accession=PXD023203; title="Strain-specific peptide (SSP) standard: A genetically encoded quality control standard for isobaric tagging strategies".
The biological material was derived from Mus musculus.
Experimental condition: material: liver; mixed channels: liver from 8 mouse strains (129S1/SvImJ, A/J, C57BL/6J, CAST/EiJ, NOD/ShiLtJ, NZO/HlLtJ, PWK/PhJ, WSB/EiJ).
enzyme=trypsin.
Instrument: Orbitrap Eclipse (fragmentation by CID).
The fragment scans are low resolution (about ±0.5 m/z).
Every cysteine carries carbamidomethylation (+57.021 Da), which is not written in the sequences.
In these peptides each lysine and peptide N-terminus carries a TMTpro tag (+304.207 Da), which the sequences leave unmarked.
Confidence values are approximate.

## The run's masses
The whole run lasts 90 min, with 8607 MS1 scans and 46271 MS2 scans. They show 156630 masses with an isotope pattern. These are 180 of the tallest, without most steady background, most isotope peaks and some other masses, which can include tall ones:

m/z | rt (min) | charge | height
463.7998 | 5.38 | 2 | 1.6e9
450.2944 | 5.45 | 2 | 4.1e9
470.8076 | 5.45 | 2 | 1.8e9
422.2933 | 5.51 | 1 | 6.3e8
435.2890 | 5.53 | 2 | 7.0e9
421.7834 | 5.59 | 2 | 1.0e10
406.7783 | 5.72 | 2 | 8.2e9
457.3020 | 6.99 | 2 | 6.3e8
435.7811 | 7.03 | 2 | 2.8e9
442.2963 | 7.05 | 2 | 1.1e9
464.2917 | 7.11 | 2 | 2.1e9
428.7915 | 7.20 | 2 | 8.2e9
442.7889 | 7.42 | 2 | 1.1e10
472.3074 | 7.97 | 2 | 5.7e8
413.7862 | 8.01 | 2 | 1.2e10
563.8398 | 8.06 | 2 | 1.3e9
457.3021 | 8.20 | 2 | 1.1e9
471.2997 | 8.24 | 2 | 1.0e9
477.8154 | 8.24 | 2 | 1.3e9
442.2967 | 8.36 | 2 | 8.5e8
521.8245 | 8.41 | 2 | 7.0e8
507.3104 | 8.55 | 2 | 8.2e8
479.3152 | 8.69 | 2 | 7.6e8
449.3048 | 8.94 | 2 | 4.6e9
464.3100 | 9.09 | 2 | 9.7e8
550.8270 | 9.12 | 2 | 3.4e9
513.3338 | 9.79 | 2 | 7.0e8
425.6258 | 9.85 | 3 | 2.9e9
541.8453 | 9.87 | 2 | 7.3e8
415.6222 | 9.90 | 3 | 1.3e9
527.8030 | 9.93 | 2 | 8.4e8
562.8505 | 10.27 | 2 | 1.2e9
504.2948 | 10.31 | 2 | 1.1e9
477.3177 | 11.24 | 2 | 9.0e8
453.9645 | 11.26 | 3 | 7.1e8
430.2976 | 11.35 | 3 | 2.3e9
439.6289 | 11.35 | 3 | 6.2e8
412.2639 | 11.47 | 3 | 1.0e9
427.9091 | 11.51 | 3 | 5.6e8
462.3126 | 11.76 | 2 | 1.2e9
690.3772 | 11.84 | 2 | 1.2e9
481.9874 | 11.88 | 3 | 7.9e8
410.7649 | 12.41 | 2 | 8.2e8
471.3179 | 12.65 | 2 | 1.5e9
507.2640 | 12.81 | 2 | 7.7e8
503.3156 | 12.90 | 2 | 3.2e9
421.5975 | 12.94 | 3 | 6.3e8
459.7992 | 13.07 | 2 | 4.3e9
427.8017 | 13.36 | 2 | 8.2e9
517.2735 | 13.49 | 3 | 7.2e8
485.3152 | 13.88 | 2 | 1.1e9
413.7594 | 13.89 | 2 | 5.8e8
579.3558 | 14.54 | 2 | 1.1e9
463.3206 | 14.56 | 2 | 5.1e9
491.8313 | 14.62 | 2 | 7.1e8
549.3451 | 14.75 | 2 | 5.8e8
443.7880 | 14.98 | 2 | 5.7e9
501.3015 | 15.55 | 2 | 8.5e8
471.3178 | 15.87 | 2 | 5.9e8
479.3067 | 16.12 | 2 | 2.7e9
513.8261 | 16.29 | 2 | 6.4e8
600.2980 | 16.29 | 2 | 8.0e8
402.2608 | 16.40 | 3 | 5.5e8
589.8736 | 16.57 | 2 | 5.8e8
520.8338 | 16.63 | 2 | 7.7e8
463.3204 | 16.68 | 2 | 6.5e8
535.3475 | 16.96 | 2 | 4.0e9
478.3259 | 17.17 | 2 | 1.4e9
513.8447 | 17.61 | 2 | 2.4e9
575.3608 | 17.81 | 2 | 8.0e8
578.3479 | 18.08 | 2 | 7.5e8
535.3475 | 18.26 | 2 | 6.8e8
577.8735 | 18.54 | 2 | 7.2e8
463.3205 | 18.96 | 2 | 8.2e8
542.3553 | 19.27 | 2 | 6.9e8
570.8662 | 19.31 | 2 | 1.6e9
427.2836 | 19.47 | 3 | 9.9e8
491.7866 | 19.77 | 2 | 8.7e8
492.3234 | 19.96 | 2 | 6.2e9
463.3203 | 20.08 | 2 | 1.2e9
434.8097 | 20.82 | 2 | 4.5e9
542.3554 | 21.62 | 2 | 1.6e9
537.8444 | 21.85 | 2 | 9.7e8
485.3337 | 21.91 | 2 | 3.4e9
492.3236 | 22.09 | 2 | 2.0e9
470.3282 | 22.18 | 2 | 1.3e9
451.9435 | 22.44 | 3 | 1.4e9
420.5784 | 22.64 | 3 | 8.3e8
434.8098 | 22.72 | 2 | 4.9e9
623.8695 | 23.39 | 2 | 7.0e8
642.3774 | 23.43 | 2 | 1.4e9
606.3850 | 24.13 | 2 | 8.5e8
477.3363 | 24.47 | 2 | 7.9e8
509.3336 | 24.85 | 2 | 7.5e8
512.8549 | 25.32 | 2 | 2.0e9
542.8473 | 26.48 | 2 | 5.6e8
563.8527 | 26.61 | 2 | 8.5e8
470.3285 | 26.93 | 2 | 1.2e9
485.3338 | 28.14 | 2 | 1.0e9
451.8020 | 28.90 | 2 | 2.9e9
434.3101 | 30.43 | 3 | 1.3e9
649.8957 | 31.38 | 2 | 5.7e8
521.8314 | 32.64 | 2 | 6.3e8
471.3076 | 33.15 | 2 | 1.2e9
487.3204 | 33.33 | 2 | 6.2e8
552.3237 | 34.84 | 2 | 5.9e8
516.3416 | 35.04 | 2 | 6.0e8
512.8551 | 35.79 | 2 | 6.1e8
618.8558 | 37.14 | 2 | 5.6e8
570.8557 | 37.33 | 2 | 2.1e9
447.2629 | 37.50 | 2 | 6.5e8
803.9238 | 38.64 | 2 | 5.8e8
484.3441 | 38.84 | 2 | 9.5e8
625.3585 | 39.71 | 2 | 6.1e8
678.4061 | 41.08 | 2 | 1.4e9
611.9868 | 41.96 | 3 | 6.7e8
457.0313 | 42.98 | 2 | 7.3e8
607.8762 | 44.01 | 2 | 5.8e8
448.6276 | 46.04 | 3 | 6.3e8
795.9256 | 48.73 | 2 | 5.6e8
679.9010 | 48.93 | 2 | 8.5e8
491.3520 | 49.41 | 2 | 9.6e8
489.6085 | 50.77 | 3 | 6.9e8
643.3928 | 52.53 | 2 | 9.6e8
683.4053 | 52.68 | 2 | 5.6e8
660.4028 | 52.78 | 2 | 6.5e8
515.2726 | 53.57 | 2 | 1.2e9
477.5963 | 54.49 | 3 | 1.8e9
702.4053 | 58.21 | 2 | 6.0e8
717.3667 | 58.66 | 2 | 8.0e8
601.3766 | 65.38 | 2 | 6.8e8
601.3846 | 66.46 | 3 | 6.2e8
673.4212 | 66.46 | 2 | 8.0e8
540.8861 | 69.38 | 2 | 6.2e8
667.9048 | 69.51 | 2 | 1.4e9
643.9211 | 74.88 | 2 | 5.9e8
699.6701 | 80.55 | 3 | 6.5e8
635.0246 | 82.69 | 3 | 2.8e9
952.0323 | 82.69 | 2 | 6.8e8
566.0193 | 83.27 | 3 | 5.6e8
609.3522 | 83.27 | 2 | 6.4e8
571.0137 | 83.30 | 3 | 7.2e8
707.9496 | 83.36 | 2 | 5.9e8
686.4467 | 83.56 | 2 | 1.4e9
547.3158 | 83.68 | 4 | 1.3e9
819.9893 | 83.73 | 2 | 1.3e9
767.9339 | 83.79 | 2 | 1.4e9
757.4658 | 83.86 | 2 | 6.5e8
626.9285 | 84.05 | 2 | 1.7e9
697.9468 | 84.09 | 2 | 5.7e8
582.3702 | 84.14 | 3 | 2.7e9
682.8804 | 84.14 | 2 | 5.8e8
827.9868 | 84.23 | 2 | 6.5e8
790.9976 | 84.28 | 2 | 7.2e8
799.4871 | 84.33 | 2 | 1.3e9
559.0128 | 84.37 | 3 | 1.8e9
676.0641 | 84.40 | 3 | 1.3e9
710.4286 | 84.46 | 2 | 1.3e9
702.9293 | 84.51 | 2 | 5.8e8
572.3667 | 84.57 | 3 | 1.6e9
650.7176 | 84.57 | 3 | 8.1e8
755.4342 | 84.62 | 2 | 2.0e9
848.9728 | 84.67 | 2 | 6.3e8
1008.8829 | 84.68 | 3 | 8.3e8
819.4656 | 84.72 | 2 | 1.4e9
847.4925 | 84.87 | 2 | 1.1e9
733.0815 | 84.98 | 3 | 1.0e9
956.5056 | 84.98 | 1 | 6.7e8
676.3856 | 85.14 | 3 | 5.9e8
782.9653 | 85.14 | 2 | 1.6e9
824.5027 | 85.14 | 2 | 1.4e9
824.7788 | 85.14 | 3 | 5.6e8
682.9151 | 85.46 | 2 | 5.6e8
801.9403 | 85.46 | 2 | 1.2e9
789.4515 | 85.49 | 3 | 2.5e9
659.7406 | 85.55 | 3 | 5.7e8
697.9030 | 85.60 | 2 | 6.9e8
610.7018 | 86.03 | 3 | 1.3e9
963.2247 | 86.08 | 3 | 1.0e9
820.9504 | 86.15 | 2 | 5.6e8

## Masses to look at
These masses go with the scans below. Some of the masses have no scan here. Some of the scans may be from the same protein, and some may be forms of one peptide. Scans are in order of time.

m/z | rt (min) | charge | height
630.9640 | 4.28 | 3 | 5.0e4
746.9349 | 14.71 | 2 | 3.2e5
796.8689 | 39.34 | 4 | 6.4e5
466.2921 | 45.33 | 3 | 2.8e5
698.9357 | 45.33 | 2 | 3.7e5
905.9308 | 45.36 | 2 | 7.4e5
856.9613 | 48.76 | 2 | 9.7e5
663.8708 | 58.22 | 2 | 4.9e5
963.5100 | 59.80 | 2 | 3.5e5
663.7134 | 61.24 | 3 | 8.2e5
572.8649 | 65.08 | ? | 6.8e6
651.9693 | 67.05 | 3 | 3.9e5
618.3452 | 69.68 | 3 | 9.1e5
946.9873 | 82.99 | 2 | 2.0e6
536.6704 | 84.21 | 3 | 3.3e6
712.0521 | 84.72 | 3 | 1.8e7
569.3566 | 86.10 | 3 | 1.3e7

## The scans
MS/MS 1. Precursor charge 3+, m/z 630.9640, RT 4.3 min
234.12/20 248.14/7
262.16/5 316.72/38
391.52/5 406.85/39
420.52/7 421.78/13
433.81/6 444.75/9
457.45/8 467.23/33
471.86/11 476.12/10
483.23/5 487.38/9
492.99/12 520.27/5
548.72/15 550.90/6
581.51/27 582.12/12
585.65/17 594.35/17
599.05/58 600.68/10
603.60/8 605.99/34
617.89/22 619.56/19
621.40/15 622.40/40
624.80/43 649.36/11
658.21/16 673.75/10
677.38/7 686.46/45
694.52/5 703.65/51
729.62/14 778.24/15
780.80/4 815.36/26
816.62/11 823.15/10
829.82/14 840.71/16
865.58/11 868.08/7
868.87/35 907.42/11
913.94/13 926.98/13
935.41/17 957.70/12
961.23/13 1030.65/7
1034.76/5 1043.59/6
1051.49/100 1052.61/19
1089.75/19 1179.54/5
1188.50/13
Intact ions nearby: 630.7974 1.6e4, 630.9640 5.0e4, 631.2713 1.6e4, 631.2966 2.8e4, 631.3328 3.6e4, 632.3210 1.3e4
Annotated peaks:
262.16  y2+
520.27  y4+
649.36  y5+
778.24  y6+
907.42  y7+
1051.49  y9+
1188.50  y10+
694.52  y12++
703.65  b4+
840.71  b5+
492.99  b7++
686.46  b10++
815.36  b12++
677.38  b10-H2O++
1052.61  y9+ isotope
ID: QAQAHGSEEEEESR
Match confidence: high, 99%
Protein: DnaJ homolog subfamily C member 17 (Dnajc17, Q91WT4)

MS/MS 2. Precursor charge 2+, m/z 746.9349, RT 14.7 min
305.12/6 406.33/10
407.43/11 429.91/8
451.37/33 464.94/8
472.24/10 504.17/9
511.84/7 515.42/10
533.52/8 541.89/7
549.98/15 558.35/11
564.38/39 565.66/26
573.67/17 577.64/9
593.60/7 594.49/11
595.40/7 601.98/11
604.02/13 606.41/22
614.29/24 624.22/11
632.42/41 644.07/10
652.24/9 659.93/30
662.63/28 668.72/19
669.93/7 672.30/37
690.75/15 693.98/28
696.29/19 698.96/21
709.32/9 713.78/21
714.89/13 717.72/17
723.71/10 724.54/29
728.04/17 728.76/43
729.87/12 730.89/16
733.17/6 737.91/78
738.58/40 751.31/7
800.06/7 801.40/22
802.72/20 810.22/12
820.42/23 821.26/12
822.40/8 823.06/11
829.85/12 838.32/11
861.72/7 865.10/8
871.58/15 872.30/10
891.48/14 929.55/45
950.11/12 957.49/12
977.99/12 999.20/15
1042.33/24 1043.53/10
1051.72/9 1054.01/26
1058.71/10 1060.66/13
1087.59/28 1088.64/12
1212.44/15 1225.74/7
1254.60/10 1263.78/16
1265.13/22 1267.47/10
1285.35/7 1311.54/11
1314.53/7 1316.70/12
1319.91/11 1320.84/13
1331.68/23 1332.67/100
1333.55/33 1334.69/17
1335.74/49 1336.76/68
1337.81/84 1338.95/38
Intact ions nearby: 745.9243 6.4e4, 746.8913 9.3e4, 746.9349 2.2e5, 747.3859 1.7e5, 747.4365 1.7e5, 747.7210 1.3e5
Annotated peaks:
451.37  y1+
564.38  y2+
1087.59  y6+
406.33  b1+
672.30  b3+
801.40  b4+
929.55  b5+
515.42  a2+
737.91  precursor-H2O++
1088.64  y6+ isotope
ID: THEEQLK
Match confidence: fairly high, 95%
Protein: Plectin (Plec, Q9QXS1)

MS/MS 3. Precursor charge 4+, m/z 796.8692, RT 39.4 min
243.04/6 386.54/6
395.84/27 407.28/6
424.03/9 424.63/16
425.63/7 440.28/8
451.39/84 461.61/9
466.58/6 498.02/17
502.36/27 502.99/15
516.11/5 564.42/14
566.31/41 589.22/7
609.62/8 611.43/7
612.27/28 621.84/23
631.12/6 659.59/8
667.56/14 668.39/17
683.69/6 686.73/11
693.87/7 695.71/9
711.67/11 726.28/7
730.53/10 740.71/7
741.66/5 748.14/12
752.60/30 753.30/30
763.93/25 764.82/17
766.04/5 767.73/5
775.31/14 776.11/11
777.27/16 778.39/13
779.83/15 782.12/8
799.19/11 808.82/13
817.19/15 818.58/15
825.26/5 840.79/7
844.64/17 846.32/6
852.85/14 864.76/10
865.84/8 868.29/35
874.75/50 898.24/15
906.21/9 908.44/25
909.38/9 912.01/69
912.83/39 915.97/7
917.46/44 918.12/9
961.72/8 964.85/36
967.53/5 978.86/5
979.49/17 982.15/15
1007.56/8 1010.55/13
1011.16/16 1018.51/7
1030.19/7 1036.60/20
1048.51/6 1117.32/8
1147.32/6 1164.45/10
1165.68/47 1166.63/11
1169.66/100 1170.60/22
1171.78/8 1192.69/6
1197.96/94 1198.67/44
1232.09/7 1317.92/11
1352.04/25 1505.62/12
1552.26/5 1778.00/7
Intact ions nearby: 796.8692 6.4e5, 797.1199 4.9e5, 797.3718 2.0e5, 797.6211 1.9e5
Annotated peaks:
451.39  y1+
564.42  y2+
395.84  y4++
424.63  y5++
631.12  y8++
695.71  y9++
753.30  y10++
917.46  y13++
982.15  y14++
1010.55  y15++
979.49  b6+
1036.60  b7+
1165.68  b8+
1169.66  b18++
1197.96  b19++
1166.63  b8+ isotope
ID: EDGDEEGEGEEAEDEEQRGPELK
Match confidence: high, 99%
Protein: Transcription elongation factor SPT6 (Supt6h, Q62383)

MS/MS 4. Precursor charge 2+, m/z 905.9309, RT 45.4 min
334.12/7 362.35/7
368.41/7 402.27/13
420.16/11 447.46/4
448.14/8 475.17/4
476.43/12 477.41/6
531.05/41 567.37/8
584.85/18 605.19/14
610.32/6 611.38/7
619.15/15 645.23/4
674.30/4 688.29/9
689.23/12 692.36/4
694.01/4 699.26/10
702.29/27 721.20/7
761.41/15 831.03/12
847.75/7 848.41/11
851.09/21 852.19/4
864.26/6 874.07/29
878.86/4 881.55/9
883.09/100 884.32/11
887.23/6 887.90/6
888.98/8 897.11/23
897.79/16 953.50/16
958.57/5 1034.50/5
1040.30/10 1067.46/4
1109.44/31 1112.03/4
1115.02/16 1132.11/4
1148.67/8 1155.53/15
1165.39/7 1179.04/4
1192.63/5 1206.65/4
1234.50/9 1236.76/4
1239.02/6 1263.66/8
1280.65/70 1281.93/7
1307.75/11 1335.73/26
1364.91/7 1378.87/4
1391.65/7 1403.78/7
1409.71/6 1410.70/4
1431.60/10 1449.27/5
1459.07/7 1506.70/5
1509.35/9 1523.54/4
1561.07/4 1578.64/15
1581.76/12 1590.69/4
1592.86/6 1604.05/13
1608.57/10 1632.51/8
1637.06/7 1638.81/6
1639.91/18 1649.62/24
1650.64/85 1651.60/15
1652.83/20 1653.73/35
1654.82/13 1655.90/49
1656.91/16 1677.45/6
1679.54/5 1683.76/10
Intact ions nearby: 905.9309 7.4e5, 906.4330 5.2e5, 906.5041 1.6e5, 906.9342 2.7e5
Annotated peaks:
402.27  y3+
531.05  y4+
1109.44  y9+
1335.73  y11+
362.35  b1+
476.43  b2+
702.29  b4+
1165.39  b8+
1280.65  b9+
1409.71  b10+
1523.54  b11+
1431.60  y12-H2O+
887.23  b6-NH3+
1034.50  b7-NH3+
1391.65  b10-H2O+
1506.70  b11-NH3+
334.12  a1+
448.14  a2+
674.30  a4+
761.41  a5+
897.11  precursor-H2O++
1410.70  b10+ isotope
ID: GNPESS(+27.99)FNDENLR
Match confidence: low, 45%
Not ruled out: GNPES(+27.99)SFNDENLR (low, 45%)
The fragments leave the site open.
Protein: Cytochrome P450 2D11 (Cyp2d11, P24457)

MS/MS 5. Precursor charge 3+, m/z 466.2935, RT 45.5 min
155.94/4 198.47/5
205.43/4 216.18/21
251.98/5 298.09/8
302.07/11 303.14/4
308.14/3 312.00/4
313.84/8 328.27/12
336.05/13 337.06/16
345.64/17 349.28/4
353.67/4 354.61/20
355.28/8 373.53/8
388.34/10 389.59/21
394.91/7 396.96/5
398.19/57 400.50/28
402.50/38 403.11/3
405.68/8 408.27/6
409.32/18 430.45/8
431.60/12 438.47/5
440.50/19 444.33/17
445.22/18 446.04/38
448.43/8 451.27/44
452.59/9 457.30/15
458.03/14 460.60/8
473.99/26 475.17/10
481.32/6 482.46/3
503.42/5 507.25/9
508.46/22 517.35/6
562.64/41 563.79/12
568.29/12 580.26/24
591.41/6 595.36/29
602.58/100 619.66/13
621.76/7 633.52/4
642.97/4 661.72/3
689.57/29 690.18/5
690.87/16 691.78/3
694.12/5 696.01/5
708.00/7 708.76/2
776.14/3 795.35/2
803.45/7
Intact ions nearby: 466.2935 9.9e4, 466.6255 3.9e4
Annotated peaks:
451.27  y1+
398.19  y5++
503.42  b2+
602.58  b3+
689.57  b4+
473.99  b7++
633.52  y3-H2O+
460.60  precursor-H2O+++
ID: TPVSGSLK
Match confidence: fairly high, 85%
Protein: THO complex subunit 2 (Thoc2, B1AZI6)

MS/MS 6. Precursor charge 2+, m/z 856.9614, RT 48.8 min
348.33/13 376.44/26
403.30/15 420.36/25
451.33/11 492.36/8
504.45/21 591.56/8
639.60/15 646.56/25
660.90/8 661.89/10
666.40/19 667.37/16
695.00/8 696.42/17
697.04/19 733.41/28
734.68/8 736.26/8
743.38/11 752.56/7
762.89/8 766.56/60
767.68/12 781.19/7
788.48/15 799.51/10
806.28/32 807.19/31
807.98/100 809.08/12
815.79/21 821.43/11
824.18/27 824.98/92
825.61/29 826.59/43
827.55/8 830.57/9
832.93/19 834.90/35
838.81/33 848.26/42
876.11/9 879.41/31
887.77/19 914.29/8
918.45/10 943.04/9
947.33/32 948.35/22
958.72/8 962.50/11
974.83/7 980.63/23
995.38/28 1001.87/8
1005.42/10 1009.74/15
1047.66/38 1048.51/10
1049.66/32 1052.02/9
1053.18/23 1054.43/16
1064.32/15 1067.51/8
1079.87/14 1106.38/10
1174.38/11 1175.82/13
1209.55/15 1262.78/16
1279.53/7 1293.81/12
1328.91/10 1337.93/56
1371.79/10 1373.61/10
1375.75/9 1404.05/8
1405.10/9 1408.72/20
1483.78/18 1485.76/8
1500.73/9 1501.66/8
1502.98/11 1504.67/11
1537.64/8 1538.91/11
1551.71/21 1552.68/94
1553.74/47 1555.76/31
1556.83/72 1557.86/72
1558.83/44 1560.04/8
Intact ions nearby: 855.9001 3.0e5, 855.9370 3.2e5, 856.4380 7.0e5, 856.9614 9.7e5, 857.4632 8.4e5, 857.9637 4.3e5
Annotated peaks:
420.36  y4+
646.56  y6+
733.41  y7+
947.33  y9+
1209.55  y11+
1337.93  y12+
376.44  b1+
504.45  b2+
766.56  b4+
879.41  b5+
980.63  b6+
1067.51  b7+
1293.81  b9+
1538.91  b12+
403.30  y4-NH3+
1049.66  b7-H2O+
348.33  a1+
639.60  a3+
848.26  precursor-H2O++
767.68  b4+ isotope
948.35  y9+ isotope
ID: AQYVLTSPEASSR
Match confidence: high, 99%
Protein: Phosphatidylinositol-glycan-specific phospholipase D (Gpld1, O70362)

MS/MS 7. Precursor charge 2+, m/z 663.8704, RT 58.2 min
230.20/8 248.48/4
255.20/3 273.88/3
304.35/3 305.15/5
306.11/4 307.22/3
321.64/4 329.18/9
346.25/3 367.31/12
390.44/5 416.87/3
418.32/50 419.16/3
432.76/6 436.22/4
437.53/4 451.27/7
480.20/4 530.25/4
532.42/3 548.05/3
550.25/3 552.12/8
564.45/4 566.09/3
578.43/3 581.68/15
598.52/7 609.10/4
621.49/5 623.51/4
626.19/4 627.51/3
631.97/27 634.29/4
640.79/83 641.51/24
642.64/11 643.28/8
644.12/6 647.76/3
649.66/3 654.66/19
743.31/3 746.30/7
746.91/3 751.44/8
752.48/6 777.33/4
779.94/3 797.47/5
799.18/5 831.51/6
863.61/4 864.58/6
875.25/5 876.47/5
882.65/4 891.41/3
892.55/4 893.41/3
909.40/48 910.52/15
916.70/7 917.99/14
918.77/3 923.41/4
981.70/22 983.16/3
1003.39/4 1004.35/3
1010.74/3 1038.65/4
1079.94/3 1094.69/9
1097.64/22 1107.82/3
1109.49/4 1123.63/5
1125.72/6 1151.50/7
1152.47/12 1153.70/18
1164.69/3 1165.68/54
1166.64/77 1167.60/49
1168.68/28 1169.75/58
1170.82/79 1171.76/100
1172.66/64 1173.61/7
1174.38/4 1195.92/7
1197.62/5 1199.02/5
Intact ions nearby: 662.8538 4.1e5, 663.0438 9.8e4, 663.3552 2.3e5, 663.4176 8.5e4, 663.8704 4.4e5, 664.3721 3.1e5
Annotated peaks:
346.25  y3+
530.25  y5+
746.30  y7+
909.40  y8+
418.32  b1+
797.47  b4+
981.70  b6+
1038.65  b7+
1152.47  b8+
329.18  y3-NH3+
891.41  y8-H2O+
654.66  precursor-H2O++
419.16  b1+ isotope
ID: IYST(+27.99)LAGNR
Match confidence: very low, 25%
Not ruled out: IYS(+27.99)TLAGNR (very low, 15%)
The fragments leave the site open.
Protein: Electrogenic aspartate/glutamate antiporter SLC25A13, mitochondrial (Slc25a13, Q9QXX4), if the peptide is right

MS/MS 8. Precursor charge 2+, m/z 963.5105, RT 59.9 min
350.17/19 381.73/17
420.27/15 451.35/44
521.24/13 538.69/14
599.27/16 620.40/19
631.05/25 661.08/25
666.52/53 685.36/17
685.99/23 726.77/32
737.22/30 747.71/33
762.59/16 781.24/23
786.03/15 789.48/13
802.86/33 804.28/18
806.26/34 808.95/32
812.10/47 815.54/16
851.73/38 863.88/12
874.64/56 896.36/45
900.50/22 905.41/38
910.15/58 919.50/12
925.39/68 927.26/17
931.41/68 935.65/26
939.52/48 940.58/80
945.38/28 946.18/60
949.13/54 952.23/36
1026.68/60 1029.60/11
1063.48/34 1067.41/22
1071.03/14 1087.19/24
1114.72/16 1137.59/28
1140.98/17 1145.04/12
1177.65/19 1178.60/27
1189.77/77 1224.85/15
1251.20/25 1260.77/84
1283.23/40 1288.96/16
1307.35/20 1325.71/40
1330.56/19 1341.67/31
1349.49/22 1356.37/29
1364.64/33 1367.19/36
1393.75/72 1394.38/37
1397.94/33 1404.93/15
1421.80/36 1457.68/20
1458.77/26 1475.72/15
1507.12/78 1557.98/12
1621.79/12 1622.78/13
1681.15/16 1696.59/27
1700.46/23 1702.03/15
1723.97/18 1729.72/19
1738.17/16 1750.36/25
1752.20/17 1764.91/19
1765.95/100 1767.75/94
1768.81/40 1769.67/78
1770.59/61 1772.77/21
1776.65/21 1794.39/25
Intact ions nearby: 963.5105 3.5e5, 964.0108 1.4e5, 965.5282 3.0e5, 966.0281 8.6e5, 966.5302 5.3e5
Annotated peaks:
451.35  y1+
666.52  y3+
900.50  y5+
1063.48  y6+
1177.65  y7+
1393.75  y9+
1507.12  y10+
420.27  b1+
620.40  b3+
1026.68  b6+
1189.77  b7+
1260.77  b8+
1475.72  b10+
1457.68  b10-H2O+
1458.77  b10-NH3+
ID: DIST(+27.99)NYYASQK
Match confidence: medium, 80%
Not ruled out: DIS(+27.99)TNYYASQK (very low, 10%)
The fragments leave the site open.
Protein: Endoplasmin (Hsp90b1, P08113)

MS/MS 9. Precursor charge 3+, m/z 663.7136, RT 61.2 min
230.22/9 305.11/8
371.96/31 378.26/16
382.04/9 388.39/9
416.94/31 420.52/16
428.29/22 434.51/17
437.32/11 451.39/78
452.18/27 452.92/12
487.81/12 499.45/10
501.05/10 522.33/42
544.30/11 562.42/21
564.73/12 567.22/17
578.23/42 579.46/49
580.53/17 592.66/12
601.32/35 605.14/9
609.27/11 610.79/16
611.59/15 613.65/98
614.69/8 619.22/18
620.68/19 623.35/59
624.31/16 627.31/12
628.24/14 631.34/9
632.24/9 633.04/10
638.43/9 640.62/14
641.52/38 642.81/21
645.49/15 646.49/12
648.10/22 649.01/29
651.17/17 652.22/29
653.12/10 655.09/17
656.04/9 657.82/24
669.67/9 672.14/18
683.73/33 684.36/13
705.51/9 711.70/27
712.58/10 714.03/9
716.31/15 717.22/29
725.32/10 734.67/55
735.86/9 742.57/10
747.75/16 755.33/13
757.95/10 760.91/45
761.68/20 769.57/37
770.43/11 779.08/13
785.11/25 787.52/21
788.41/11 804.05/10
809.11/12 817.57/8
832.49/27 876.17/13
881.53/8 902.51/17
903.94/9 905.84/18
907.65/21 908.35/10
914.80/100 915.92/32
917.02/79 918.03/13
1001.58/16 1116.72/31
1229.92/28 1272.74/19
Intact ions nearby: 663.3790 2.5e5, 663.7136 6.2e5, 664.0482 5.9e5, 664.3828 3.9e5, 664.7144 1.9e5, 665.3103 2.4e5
Annotated peaks:
451.39  y1+
522.33  y2+
623.35  y3+
609.27  y8++
902.51  b6+
1001.58  b7+
1116.72  b8+
683.73  b10++
734.67  b11++
742.57  y4-H2O+
624.31  y3+ isotope
ID: GNPTVEVDLHTAK
Match confidence: fairly high, 90%
Protein: Beta-enolase (Eno3, P21550)

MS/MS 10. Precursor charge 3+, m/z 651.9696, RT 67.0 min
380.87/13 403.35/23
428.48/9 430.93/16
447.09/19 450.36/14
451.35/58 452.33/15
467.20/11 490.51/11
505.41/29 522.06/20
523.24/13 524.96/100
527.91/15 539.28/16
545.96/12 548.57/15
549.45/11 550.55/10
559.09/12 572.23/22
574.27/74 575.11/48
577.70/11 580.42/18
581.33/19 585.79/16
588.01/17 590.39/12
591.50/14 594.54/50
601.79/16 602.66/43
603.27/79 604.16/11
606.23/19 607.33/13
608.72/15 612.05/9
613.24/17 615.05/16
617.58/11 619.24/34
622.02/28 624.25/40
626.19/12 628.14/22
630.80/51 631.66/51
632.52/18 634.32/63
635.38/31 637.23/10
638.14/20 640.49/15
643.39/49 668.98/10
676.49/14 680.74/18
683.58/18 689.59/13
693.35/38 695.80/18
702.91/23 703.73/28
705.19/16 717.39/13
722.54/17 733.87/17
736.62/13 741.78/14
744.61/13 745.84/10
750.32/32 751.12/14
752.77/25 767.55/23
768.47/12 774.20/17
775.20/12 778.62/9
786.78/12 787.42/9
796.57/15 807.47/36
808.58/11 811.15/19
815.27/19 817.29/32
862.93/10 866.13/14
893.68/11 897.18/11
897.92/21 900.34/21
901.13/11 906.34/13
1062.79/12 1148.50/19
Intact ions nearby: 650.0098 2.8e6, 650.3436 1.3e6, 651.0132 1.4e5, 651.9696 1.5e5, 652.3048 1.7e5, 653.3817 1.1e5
Annotated peaks:
693.35  y6+
750.32  y7+
807.47  y8+
906.34  y9+
619.24  b3+
574.27  b8++
603.27  b9++
751.12  y7+ isotope
808.58  y8+ isotope
ID: DQAWSGVVGGPTDCSN
Match confidence: fairly high, 90%
Protein: Cystathionine beta-synthase (Cbs, Q91WT9)

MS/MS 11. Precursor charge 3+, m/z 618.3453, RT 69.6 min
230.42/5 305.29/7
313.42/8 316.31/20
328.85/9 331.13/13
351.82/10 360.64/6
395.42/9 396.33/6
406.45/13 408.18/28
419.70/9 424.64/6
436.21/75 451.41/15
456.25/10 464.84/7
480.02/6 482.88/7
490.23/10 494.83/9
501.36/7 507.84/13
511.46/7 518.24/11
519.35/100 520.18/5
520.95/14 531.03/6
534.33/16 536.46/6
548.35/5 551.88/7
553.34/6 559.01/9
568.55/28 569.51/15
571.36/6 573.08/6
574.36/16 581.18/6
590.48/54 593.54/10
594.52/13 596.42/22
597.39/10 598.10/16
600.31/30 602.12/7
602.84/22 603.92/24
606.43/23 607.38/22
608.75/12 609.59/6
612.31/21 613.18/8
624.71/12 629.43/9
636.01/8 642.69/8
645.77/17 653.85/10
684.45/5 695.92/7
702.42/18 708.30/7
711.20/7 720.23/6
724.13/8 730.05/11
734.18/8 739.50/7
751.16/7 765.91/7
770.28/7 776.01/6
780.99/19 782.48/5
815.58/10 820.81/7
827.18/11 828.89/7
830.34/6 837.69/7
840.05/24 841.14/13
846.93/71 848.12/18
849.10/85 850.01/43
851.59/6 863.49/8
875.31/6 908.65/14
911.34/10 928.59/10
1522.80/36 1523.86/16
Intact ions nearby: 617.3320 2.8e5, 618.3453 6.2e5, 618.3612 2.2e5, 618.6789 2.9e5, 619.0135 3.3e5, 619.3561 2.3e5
Annotated peaks:
331.13  y2+
590.48  y5+
419.70  y7++
519.35  y9++
406.45  b1+
534.33  b2+
702.42  b4+
815.58  b5+
928.59  b6+
559.01  b8++
1522.80  b12+
840.05  b13++
602.84  y11-H2O++
684.45  b4-H2O+
1523.86  b12+ isotope
ID: TQPALLSTFSGDRR
Match confidence: high, 99%
Protein: Phosphatidylinositol-glycan-specific phospholipase D (Gpld1, O70362)

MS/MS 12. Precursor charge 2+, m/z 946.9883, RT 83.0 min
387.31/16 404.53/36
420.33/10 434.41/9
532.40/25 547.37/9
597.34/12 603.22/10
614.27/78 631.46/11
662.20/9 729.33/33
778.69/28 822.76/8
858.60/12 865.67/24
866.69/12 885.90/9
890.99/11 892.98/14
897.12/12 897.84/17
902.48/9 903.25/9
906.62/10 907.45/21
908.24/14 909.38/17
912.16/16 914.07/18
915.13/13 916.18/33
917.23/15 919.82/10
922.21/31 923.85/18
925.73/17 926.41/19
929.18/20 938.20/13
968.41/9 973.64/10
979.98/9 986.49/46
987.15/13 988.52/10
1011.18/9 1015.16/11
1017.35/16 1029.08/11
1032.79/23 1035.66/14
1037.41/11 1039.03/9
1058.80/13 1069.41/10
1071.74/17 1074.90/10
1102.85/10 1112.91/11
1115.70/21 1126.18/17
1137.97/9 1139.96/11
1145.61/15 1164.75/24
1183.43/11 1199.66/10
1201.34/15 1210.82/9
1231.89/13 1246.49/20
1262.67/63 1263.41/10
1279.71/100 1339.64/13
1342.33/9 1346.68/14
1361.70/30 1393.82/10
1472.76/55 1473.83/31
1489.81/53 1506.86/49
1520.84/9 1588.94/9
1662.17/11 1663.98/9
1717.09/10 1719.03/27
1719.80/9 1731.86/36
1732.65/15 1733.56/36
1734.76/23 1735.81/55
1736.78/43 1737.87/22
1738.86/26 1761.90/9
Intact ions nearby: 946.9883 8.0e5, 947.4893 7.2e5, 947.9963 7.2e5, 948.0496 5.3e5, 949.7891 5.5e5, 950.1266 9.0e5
Annotated peaks:
387.31  y3+
614.27  y5+
729.33  y6+
858.60  y7+
986.49  y9+
1115.70  y10+
1262.67  y11+
1361.70  y12+
1489.81  y13+
404.53  b1+
532.40  b2+
631.46  b3+
778.69  b4+
1035.66  b7+
1164.75  b8+
1279.71  b9+
1393.82  b10+
1506.86  b11+
1719.03  b13+
597.34  y5-NH3+
1472.76  y13-NH3+
938.20  precursor-H2O++
1473.83  y13-NH3+ isotope
ID: VQVFEGAEDNLPDR
Match confidence: high, 99%
Protein: Glycerate kinase (Glyctk, Q8QZY2)

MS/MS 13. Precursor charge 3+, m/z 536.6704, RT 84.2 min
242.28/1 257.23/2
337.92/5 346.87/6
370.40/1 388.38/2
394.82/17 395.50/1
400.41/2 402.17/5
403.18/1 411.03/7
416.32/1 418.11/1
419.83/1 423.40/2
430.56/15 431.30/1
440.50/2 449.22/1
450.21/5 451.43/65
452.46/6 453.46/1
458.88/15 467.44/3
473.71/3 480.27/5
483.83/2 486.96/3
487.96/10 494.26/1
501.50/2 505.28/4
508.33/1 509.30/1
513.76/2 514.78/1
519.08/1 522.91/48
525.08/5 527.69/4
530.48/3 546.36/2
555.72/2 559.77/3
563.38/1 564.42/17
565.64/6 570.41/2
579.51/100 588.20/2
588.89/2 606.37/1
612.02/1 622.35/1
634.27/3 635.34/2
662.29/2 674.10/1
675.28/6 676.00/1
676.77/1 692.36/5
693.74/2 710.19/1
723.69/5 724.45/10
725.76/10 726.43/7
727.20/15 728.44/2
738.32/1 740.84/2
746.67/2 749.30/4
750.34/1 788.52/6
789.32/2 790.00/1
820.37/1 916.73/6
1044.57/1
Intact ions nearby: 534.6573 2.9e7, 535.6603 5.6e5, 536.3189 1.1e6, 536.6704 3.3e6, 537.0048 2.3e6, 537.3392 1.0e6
Annotated peaks:
451.43  y1+
564.42  y2+
692.36  y3+
346.87  y3++
411.03  y4++
467.44  y5++
546.36  b2+
675.28  b3+
788.52  b4+
394.82  b4++
458.88  b5++
522.91  b6++
579.51  b7++
452.46  y1+ isotope
789.32  b4+ isotope
ID: LQELQQLK
Match confidence: high, 99%
Protein: Interferon-induced 35 kDa protein homolog (Ifi35, Q9D8C4)

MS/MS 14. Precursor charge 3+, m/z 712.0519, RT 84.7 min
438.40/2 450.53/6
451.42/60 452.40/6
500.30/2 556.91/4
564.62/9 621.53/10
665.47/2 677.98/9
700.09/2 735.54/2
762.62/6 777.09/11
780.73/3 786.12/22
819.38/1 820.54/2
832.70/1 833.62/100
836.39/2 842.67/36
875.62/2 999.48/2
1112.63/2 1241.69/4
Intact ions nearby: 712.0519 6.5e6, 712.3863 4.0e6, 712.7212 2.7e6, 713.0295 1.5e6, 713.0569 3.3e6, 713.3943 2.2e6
Annotated peaks:
451.42  y1+
564.62  y2+
665.47  y3+
780.73  y4+
999.48  b6+
1112.63  b7+
556.91  b7++
1241.69  b8+
621.53  b8++
677.98  b9++
735.54  b10++
786.12  b11++
842.67  b12++
762.62  y4-H2O+
777.09  b11-H2O++
833.62  b12-H2O++
452.40  y1+ isotope
ID: EEASDYLELDTIK
Match confidence: high, 99%
Protein: Endoplasmin (Hsp90b1, P08113)

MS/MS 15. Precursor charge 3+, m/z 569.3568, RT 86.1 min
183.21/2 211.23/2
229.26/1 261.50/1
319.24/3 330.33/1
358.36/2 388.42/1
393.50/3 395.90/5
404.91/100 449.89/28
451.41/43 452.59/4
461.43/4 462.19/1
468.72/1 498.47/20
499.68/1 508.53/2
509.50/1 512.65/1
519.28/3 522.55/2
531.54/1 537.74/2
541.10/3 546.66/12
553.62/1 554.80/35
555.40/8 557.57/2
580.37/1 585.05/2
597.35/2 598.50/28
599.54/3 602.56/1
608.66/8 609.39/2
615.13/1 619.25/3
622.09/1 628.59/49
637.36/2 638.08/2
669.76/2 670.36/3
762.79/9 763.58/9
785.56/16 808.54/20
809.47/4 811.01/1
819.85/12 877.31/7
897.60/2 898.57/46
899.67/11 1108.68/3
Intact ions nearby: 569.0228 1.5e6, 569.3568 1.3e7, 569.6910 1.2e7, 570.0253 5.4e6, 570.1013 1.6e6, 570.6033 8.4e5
Annotated peaks:
451.41  y1+
598.50  y2+
808.54  y4+
404.91  y4++
461.43  y5++
785.56  b4+
393.50  b4++
898.57  b5+
449.89  b5++
498.47  b6++
1108.68  b7+
554.80  b7++
628.59  b8++
395.90  y4-H2O++
452.59  y1+ isotope
809.47  y4+ isotope
899.67  b5+ isotope
ID: FGLYLPLFK
Match confidence: high, 99%
Protein: Electrogenic aspartate/glutamate antiporter SLC25A13, mitochondrial (Slc25a13, Q9QXX4)

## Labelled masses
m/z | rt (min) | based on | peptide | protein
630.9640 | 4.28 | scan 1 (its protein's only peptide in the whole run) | QAQAHGSEEEEESR | Dnajc17 (rests on one peptide)
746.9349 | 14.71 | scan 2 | THEEQLK | Plec
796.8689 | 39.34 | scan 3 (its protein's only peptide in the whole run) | EDGDEEGEGEEAEDEEQRGPELK | Supt6h (rests on one peptide)
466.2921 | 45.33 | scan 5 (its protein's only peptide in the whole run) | TPVSGSLK | Thoc2 (rests on one peptide)
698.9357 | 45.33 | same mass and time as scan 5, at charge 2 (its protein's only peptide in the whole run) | TPVSGSLK | Thoc2 (rests on one peptide)
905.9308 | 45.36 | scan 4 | GNPESS(+27.99)FNDENLR (site uncertain) | Cyp2d11
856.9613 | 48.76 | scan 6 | AQYVLTSPEASSR | Gpld1
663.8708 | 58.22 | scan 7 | IYST(+27.99)LAGNR (only a guess) | Slc25a13, if the peptide is right
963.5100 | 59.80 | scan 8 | DIST(+27.99)NYYASQK (site uncertain) | Hsp90b1
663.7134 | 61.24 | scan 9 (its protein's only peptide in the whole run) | GNPTVEVDLHTAK | Eno3 (rests on one peptide)
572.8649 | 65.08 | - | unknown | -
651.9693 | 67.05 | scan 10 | DQAWSGVVGGPTDCSN | Cbs
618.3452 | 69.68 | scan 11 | TQPALLSTFSGDRR | Gpld1
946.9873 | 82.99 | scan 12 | VQVFEGAEDNLPDR | Glyctk
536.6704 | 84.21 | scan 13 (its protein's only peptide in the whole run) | LQELQQLK | Ifi35 (rests on one peptide)
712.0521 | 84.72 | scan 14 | EEASDYLELDTIK | Hsp90b1
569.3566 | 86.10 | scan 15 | FGLYLPLFK | Slc25a13

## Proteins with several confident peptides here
- Scans 6 and 11: 2 peptides of Phosphatidylinositol-glycan-specific phospholipase D (Gpld1, O70362). These scans cover residues 698-711 and 784-796 of its 837 residues.
- Scans 8 and 14: 2 peptides of Endoplasmin (Hsp90b1, P08113). These scans cover residues 253-265 and 672-682 of its 802 residues.